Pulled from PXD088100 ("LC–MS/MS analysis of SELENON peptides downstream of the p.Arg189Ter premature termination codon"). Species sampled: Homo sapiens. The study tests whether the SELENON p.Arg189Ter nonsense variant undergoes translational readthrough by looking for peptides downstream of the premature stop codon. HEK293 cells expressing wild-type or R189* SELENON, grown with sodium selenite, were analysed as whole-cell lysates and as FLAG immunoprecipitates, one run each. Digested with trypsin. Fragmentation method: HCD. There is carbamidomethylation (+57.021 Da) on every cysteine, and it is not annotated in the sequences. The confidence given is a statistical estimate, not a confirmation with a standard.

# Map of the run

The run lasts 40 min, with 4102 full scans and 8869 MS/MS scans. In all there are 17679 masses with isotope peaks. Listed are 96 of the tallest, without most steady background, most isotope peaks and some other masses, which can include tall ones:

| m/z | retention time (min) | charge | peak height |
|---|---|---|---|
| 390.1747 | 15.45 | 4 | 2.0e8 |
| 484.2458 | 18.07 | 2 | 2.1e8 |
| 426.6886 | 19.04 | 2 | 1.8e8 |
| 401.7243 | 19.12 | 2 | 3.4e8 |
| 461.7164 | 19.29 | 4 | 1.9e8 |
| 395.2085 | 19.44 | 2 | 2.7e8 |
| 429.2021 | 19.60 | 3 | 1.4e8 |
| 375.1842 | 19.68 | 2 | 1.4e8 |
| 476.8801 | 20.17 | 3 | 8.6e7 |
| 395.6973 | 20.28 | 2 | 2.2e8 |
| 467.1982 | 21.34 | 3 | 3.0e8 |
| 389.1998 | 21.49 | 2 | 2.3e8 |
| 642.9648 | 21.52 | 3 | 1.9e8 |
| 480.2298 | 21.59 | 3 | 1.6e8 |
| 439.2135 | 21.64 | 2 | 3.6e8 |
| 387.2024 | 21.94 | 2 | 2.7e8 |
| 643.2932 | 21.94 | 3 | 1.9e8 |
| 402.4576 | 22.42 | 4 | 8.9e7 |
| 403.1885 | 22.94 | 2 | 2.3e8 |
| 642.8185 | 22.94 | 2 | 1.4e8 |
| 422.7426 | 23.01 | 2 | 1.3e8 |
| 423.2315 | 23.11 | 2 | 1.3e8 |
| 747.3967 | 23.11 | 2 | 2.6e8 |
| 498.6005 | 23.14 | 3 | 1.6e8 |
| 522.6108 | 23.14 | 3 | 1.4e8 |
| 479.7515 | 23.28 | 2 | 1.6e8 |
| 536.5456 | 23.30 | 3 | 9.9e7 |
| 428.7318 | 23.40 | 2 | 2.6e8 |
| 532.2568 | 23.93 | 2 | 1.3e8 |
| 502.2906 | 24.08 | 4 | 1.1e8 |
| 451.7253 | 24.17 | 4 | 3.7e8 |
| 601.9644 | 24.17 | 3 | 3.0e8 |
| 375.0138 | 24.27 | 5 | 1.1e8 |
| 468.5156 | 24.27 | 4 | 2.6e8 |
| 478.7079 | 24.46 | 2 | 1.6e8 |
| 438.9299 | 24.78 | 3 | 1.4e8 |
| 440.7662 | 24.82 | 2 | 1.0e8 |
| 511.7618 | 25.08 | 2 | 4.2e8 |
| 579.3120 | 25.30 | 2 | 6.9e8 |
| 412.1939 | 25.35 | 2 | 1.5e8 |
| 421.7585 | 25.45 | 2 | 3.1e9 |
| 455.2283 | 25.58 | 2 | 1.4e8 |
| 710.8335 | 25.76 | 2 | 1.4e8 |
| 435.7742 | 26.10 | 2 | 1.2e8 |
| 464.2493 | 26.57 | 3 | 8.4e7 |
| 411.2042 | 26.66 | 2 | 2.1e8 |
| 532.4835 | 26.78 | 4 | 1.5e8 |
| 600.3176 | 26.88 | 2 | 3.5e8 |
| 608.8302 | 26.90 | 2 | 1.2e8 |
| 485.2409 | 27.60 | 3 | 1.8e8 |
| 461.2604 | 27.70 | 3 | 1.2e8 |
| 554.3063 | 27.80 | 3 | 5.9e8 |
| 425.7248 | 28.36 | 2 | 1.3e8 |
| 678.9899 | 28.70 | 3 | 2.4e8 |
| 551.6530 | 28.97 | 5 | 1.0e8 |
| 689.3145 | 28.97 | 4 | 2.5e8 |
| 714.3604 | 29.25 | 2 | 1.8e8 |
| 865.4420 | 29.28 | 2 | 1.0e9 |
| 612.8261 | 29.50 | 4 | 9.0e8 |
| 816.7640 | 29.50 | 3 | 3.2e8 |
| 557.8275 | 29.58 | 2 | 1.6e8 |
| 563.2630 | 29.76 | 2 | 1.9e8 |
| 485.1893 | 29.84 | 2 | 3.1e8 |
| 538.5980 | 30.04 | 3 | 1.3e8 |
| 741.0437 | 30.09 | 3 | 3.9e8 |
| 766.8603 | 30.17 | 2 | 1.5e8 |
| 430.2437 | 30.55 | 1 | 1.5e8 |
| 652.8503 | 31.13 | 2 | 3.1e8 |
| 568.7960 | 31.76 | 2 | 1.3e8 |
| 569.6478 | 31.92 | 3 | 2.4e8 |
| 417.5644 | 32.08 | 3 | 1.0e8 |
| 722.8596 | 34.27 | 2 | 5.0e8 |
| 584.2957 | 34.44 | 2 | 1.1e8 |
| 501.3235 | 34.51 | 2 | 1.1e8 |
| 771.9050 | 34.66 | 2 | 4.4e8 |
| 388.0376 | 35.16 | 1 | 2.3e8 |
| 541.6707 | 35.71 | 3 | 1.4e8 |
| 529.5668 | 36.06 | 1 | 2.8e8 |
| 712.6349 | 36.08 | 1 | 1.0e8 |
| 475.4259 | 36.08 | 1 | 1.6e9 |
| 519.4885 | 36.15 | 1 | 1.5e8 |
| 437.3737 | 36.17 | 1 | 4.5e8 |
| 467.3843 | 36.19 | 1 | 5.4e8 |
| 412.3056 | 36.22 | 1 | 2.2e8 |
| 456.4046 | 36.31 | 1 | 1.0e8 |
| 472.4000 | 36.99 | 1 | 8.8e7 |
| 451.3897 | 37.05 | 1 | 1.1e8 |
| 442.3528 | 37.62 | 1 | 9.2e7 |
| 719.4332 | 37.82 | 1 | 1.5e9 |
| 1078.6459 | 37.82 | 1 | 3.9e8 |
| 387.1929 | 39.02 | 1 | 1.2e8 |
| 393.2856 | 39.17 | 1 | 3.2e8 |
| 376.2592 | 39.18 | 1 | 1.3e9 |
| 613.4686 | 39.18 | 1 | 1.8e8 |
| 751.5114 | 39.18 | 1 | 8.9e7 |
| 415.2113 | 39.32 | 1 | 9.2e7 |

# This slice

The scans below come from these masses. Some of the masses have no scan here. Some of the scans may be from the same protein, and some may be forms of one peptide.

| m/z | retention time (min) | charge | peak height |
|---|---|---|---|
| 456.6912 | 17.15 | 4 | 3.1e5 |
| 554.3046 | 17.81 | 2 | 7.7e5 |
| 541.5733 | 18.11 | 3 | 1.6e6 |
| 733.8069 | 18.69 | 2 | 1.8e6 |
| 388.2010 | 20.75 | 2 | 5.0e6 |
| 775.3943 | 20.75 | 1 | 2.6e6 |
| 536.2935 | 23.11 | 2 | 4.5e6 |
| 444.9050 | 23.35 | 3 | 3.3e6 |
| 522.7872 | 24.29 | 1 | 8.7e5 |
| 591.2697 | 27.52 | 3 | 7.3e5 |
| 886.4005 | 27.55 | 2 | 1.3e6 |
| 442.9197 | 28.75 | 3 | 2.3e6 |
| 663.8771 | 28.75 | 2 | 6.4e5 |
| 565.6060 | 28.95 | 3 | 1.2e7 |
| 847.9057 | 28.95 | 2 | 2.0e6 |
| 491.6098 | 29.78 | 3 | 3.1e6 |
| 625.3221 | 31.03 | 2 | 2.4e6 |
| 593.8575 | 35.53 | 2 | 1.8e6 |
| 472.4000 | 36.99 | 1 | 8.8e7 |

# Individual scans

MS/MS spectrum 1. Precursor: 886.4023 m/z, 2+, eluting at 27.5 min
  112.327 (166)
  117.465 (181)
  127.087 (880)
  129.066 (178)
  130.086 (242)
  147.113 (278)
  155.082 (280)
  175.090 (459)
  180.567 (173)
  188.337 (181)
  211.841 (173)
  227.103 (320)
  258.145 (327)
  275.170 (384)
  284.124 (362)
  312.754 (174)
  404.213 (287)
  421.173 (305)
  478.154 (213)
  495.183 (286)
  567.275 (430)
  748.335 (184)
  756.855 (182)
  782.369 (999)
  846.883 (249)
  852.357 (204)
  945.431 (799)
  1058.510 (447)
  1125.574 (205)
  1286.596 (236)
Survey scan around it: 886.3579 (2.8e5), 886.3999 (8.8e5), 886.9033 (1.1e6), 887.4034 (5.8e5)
Peptide: AMGPENNLYSQYEQK
Probability correct: 0.99
Other candidates: n/a
Peak annotations:
127.09 int GP-CO
130.09 y1-NH3
147.11 y1
155.08 int GP
175.09 a2
227.10 int PE
258.15 y2-NH3
275.17 y2
284.12 int GPE
404.21 y3
421.17 int QYE
567.28 y4
748.34 y12-NH3²⁺
756.86 y12²⁺
782.37 y6
945.43 y7
1058.51 y8
1286.60 y10

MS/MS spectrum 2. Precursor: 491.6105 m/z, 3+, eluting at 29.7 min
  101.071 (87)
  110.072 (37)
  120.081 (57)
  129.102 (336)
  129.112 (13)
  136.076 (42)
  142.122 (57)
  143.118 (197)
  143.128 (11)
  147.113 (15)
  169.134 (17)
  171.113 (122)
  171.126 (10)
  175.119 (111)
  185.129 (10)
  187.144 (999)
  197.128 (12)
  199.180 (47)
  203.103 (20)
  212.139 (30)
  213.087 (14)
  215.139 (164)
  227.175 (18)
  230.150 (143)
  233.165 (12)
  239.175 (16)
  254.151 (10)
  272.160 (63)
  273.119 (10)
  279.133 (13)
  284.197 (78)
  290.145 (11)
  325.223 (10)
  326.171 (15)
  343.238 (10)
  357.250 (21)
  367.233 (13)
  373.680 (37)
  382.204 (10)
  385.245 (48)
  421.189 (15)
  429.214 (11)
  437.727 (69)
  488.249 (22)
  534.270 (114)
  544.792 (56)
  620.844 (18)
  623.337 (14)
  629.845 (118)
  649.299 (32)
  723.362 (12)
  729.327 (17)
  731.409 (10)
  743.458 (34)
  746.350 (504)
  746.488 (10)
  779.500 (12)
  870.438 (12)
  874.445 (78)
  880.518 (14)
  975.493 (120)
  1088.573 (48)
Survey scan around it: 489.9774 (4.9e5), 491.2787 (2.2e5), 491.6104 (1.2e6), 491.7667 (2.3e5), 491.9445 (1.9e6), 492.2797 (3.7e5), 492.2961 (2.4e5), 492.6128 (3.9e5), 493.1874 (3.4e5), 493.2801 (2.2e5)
Peptide: TIGILTKPDLMDR
Probability correct: 0.99
Other candidates: n/a
Peak annotations:
129.11 immonium R
143.12 int IG-CO
171.11 int IG
175.12 y1
187.14 a2
197.13 b2-H2O
199.18 int IL-CO
212.14 int TK-H2O
213.09 int PD
215.14 b2
227.18 int IL
230.15 int TK
254.15 b3-H2O
272.16 b3
273.12 y2-NH3
284.20 int IGI
290.15 y2
326.17 int PDL
357.25 a4
367.23 b4-H2O
373.68 y6²⁺
385.25 b4
421.19 y3
429.21 y7-NH3²⁺
437.73 y7²⁺
488.25 y8²⁺
534.27 y4
544.79 y9²⁺
620.84 y11-H2O²⁺
629.85 y11²⁺
649.30 y5
729.33 y6-NH3
746.35 y6
874.45 y7
975.49 y8
1088.57 y9

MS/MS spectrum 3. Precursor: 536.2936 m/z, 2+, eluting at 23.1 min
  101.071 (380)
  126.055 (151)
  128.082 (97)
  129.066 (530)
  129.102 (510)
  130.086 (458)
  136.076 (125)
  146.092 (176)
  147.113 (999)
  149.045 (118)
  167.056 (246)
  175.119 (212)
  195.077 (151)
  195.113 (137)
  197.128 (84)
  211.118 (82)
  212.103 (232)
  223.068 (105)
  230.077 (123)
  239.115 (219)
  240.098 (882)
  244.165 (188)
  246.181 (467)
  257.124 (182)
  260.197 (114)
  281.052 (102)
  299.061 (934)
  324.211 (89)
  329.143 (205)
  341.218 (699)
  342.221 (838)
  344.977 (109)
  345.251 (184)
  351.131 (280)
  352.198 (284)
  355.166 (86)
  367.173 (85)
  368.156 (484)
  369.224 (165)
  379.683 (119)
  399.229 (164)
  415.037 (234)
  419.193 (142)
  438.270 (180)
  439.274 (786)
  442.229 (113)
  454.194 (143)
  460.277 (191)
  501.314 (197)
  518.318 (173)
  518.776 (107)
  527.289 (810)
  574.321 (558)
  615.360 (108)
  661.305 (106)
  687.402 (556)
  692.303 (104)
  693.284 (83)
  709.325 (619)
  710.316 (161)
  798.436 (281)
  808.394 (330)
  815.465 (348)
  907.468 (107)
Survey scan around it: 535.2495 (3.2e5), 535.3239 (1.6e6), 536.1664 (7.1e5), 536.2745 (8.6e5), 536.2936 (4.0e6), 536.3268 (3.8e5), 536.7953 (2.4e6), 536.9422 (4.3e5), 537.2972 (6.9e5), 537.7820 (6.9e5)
Peptide: QQQLNDVVK
Probability correct: 0.99
Other candidates: n/a
Peak annotations:
101.07 a1
129.10 y1-H2O
130.09 y1-NH3
147.11 y1
230.08 int ND
239.12 b2-H2O
240.10 b2-NH3
246.18 y2
257.12 b2
345.25 y3
367.17 b3-H2O
368.16 b3-NH3
399.23 y7-H2O²⁺
442.23 int LNDV
460.28 y4
527.29 parent-H2O²⁺
574.32 y5
687.40 y6
709.33 b6-H2O
710.32 b6-NH3
798.44 y7-NH3
808.39 b7-H2O
815.47 y7
907.47 b8-H2O

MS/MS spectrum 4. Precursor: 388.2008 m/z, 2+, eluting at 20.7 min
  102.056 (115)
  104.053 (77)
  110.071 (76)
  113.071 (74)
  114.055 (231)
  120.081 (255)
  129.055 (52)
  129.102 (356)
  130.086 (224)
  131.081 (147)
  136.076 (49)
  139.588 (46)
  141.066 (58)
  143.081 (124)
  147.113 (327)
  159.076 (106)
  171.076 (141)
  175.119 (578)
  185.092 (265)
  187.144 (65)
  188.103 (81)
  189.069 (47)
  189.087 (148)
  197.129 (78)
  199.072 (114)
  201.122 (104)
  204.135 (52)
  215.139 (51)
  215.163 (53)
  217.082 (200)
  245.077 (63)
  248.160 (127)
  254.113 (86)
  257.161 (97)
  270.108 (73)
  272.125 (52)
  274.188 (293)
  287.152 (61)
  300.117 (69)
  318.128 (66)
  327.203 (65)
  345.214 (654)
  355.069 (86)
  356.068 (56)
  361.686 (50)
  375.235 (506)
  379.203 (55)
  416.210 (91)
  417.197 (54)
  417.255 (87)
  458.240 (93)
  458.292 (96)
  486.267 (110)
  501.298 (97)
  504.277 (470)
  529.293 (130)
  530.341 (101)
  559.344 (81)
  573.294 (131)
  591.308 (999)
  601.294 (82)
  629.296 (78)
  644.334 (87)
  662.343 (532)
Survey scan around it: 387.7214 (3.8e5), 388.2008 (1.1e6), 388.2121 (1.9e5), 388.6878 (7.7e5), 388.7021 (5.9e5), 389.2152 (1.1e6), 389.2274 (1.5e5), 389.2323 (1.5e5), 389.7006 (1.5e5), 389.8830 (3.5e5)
Peptide: (ac)-AASETVR
Probability correct: 0.99
Other candidates: n/a
Peak annotations:
102.06 immonium E
114.06 b1
131.08 int AS-CO
141.07 int AS-H2O
159.08 int AS
175.12 y1
185.09 b2
189.09 int SE-CO
199.07 int SE-H2O
201.12 int TV
217.08 int SE
254.11 b3-H2O
257.16 y2-NH3
272.13 b3
274.19 y2
287.15 y5-H2O²⁺
300.12 int SET-H2O
318.13 int SET
375.24 y3
417.20 int SETV
486.27 y4-H2O
504.28 y4
573.29 y5-H2O
591.31 y5
644.33 y6-H2O
662.34 y6

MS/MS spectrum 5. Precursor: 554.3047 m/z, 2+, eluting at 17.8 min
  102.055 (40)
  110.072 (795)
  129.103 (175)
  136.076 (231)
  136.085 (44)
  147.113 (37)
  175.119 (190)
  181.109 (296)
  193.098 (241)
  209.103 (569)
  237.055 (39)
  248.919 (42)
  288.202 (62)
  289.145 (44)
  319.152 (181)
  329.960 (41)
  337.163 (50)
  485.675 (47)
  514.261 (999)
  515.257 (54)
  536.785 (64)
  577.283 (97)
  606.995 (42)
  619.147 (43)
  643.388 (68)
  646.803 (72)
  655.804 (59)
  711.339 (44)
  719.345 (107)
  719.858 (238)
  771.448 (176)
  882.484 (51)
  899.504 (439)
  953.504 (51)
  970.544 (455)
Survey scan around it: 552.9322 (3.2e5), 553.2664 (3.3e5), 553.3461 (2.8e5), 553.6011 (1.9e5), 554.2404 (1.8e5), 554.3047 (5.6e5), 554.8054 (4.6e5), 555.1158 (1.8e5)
Peptide: HAQQQQVIR
Probability correct: 0.99
Other candidates: n/a
Peak annotations:
110.07 immonium H
175.12 y1
181.11 a2
209.10 b2
288.20 y2
319.15 b3-H2O
337.16 b3
643.39 y5
771.45 y6
882.48 y7-NH3
899.50 y7
970.54 y8

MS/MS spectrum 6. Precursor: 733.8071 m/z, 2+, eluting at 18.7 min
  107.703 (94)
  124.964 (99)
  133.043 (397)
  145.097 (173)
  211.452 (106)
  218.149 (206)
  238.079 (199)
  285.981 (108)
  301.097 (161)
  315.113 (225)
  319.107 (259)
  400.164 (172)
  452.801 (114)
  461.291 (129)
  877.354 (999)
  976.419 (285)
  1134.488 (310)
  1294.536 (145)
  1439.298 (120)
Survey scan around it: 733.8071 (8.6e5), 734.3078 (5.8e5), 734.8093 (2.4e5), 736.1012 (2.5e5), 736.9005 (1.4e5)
Peptide: ATCGTVGDDNEEAK
Probability correct: 0.90
Other candidates: n/a
Peak annotations:
133.04 immonium C(cam)
145.10 a2
218.15 y2
301.10 int TCG-H2O
315.11 b3-H2O
319.11 int TCG
877.35 y8
976.42 y9
1134.49 y11
1294.54 y12

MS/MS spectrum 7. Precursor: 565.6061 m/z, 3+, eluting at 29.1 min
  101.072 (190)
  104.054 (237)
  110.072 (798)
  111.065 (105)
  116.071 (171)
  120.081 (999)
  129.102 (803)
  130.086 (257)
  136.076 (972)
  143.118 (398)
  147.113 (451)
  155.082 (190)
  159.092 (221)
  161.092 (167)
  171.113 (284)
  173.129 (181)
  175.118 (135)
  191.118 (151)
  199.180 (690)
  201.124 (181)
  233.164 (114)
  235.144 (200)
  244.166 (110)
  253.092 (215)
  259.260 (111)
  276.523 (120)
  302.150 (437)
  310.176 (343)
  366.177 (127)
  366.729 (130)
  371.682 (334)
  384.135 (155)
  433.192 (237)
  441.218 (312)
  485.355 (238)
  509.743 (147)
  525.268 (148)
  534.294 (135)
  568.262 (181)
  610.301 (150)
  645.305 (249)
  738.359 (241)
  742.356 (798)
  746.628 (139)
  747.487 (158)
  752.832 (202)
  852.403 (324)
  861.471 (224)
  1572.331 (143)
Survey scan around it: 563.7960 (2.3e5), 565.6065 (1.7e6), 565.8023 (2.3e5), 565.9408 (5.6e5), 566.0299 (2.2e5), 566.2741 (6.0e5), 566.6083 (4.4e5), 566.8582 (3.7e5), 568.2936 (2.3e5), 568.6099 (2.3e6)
Peptide: LLDHMQNTPGFMYK
Probability correct: 0.99
Other candidates: n/a
Peak annotations:
101.07 immonium Q
104.05 immonium M
110.07 immonium H
120.08 immonium F
129.10 y1-H2O
130.09 y1-NH3
136.08 immonium Y
147.11 y1
155.08 int PG
199.18 a2
253.09 int DH
302.15 int PGF
310.18 y2
366.18 int LDH
371.68 y6²⁺
384.14 int DHM
433.19 int PGFM
441.22 y3
610.30 b5
645.31 y5
738.36 b6
742.36 y6
852.40 b7

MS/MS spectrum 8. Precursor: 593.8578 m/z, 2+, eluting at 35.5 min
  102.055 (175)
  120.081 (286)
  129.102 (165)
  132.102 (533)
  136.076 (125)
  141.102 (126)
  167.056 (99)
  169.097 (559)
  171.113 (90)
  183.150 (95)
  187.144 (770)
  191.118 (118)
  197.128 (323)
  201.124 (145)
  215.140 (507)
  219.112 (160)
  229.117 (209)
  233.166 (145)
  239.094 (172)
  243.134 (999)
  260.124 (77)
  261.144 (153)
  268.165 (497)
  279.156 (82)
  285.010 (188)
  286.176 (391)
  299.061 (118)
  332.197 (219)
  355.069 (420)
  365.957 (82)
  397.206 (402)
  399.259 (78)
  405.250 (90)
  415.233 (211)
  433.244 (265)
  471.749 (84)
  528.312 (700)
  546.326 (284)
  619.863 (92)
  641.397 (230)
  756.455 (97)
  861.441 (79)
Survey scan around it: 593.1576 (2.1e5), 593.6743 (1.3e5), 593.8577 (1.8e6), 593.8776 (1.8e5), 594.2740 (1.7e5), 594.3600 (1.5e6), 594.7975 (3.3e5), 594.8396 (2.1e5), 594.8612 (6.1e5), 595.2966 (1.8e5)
Peptide: TLAFLIPAVEL
Probability correct: 0.99
Other candidates: n/a
Peak annotations:
102.06 immonium E
120.08 immonium F
132.10 y1
141.10 int PA-CO
169.10 int PA
171.11 int AV
187.14 a2
191.12 int AF-CO
197.13 b2-H2O
201.12 int VE-CO
215.14 b2
219.11 int AF
229.12 int VE
243.13 y2-H2O
261.14 y2
268.17 b3-H2O
286.18 b3
332.20 int LAF
397.21 int PAVE
405.25 a4
415.23 b4-H2O
433.24 b4
528.31 y5
546.33 b5
641.40 y6
756.46 b7

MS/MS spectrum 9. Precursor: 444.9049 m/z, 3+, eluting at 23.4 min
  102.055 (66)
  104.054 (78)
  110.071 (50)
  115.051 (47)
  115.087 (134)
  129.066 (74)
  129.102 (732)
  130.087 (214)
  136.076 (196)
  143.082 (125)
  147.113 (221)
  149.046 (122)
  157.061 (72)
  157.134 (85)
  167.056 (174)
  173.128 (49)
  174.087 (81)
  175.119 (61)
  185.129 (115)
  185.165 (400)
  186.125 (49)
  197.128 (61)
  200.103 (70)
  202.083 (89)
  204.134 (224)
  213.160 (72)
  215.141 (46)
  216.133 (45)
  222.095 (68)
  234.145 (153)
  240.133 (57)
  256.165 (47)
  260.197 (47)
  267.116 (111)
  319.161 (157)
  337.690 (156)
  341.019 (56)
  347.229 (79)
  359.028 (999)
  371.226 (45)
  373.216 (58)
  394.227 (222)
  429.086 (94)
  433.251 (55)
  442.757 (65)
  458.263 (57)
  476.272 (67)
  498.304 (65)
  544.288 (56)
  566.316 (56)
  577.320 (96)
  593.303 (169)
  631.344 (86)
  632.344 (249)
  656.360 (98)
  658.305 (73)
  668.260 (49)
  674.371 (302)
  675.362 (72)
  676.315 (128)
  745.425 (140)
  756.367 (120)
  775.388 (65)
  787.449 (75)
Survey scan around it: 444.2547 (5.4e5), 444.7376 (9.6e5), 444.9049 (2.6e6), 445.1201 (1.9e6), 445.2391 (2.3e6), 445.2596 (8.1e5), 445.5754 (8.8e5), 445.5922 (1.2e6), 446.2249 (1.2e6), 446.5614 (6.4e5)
Peptide: NSSEKLPTELSK
Probability correct: 0.99
Other candidates: n/a
Peak annotations:
102.06 immonium E
129.10 y1-H2O
130.09 y1-NH3
147.11 y1
174.09 a2
202.08 b2
216.13 y2-H2O
234.15 y2
337.69 y6²⁺
347.23 y3
371.23 int EKL
394.23 y7²⁺
458.26 y4-H2O
476.27 y4
566.32 y10²⁺
577.32 y5
656.36 y6-H2O
674.37 y6
787.45 y7

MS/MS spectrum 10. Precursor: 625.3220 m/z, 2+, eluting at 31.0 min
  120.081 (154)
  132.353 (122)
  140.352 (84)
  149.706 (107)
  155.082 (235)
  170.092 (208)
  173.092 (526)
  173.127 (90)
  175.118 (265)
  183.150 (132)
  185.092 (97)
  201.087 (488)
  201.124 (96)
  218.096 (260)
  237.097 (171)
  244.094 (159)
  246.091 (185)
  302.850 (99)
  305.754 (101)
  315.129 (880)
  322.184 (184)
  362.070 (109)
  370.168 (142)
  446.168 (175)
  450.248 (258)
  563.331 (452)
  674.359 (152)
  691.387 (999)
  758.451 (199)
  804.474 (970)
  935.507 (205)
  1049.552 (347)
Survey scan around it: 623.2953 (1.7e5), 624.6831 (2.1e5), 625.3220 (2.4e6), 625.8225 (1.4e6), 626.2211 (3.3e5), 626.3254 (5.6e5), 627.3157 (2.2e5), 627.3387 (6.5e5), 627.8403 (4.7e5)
Peptide: AENMIQLQFR
Probability correct: 0.99
Other candidates: n/a
Peak annotations:
120.08 immonium F
173.09 a2
175.12 y1
201.09 b2
218.10 int NM-CO
244.09 int EN
246.09 int NM
315.13 b3
322.18 y2
446.17 b4
450.25 y3
563.33 y4
674.36 y5-NH3
691.39 y5
804.47 y6
935.51 y7
1049.55 y8

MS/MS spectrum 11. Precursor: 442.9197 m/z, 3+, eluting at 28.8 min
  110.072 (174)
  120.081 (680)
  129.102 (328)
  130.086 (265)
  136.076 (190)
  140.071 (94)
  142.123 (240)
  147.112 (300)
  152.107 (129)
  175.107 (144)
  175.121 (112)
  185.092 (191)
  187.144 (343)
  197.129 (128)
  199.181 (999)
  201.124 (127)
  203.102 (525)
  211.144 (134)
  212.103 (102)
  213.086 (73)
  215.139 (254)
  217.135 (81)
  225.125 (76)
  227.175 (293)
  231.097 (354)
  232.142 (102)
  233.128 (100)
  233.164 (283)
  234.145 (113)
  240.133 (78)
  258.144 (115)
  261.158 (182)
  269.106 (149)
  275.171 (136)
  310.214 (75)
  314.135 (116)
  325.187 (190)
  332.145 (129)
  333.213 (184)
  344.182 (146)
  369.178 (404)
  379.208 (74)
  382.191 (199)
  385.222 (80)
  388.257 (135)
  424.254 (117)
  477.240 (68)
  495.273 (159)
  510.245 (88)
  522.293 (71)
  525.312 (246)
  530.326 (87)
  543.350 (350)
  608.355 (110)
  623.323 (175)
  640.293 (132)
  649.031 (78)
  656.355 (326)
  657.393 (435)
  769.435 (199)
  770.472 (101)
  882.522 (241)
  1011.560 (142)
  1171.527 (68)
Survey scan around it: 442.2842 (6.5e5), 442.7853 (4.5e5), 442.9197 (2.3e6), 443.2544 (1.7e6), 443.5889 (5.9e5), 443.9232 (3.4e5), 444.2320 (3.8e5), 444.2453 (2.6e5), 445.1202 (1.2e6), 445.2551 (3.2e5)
Peptide: LTTELIMHIQK
Probability correct: 0.99
Other candidates: n/a
Peak annotations:
110.07 immonium H
129.10 y1-H2O
130.09 y1-NH3
147.11 y1
187.14 a2
197.13 b2-H2O
215.14 b2
258.14 y2-NH3
275.17 y2
314.14 int TTE-H2O
332.15 int TTE
344.18 int TEL
379.21 int HIQ
382.19 int IMH
385.22 y6²⁺
388.26 y3
495.27 int LIMH
510.25 int MHIQ
525.31 y4
656.36 y5
769.44 y6
882.52 y7
1011.56 y8
Likely interfering peptide: LLNPLVSK (2+, m/z 442.28): b2 227.18, y2 234.15, y3 333.21, y5 543.35, y6 657.39, y7 770.47

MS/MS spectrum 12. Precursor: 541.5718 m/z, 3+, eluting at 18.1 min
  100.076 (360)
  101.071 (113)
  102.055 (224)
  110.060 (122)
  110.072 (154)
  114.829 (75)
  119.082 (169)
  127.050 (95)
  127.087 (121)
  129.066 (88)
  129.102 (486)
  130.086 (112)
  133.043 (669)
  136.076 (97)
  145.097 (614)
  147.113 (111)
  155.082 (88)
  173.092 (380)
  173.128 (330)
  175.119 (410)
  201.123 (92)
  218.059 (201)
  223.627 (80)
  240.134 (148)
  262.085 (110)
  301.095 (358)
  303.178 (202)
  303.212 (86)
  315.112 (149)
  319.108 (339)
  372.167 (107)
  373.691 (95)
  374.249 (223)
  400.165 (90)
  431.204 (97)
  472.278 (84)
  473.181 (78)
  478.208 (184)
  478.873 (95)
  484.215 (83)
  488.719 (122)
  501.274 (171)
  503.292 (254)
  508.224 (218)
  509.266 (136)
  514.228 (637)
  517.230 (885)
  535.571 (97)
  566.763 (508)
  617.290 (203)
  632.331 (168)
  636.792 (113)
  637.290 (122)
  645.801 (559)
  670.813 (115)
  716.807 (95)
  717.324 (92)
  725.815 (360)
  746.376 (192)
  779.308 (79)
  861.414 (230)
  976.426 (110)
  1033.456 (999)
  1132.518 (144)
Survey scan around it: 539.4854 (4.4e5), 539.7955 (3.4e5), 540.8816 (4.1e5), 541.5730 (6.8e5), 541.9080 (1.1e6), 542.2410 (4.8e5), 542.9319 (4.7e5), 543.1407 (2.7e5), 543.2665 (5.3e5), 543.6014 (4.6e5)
Against scan 6, the neutral mass is about 156.09 Da heavier. Moved by the same mass: that scan's y2 to 374.25 (y3 here), y8 to 1033.46 (y9 here), y9 to 1132.52 (y10 here).
Peptide: ATCGTVGDDNEEAKR
Probability correct: 0.99
Other candidates: n/a
Peak annotations:
102.06 immonium E
133.04 immonium C(cam)
145.10 a2
155.08 b2-H2O
173.09 b2
173.13 int TV-CO
175.12 y1
201.12 int TV
218.06 int CG
262.09 int TC
301.10 int TCG-H2O
303.21 y2
315.11 b3-H2O
319.11 int TCG
373.69 y6²⁺
374.25 y3
431.20 y7²⁺
473.18 b5-H2O
488.72 y8²⁺
503.29 y4
508.22 y9-H2O²⁺
517.23 y9²⁺
535.57 parent-H2O³⁺
566.76 y10²⁺
617.29 y11²⁺
632.33 y5
636.79 y12-H2O²⁺
637.29 y12-NH3²⁺
645.80 y12²⁺
716.81 y13-H2O²⁺
725.82 y13²⁺
746.38 y6
861.41 y7
976.43 y8
1033.46 y9
1132.52 y10

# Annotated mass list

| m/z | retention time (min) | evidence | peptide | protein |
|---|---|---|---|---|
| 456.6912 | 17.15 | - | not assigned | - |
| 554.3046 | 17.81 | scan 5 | HAQQQQVIR | HSF2 |
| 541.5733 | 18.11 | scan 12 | ATCGTVGDDNEEAKR | COIL |
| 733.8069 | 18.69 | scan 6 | ATCGTVGDDNEEAK | COIL |
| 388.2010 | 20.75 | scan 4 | (ac)-AASETVR | COIL |
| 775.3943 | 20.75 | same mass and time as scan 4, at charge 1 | (ac)-AASETVR | COIL |
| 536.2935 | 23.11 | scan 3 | QQQLNDVVK | COIL |
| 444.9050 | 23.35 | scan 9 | NSSEKLPTELSK | COIL |
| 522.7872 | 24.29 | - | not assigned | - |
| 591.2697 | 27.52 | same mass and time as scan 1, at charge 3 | AMGPENNLYSQYEQK | MX2 |
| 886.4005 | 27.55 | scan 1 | AMGPENNLYSQYEQK | MX2 |
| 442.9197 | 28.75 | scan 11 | LTTELIMHIQK | MX2 |
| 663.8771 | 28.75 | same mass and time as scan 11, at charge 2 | LTTELIMHIQK | MX2 |
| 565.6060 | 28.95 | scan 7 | LLDHMQNTPGFMYK | DDX18 |
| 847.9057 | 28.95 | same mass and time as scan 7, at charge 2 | LLDHMQNTPGFMYK | DDX18 |
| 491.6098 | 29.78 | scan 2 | TIGILTKPDLMDR | MX2 |
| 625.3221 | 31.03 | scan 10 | AENMIQLQFR | MX2 |
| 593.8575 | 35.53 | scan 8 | TLAFLIPAVEL | DDX18 |
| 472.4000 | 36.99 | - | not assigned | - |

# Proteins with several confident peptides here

- Scans 1, 2, 10 and 11: 4 peptides of Interferon-induced GTP-binding protein Mx2 (MX2, P20592). These scans cover residues 82-96, 289-301, 374-384 and 564-573 of its 715 residues.
- Scans 3, 4, 6, 9 and 12: 5 peptides of Coilin (COIL, P38432). These scans cover residues 2-8, 168-182, 270-281 and 436-444 of its 576 residues.
- Scans 7 and 8: 2 peptides of ATP-dependent RNA helicase DDX18 (DDX18, Q9NVP1). These scans cover residues 230-240 and 312-325 of its 670 residues.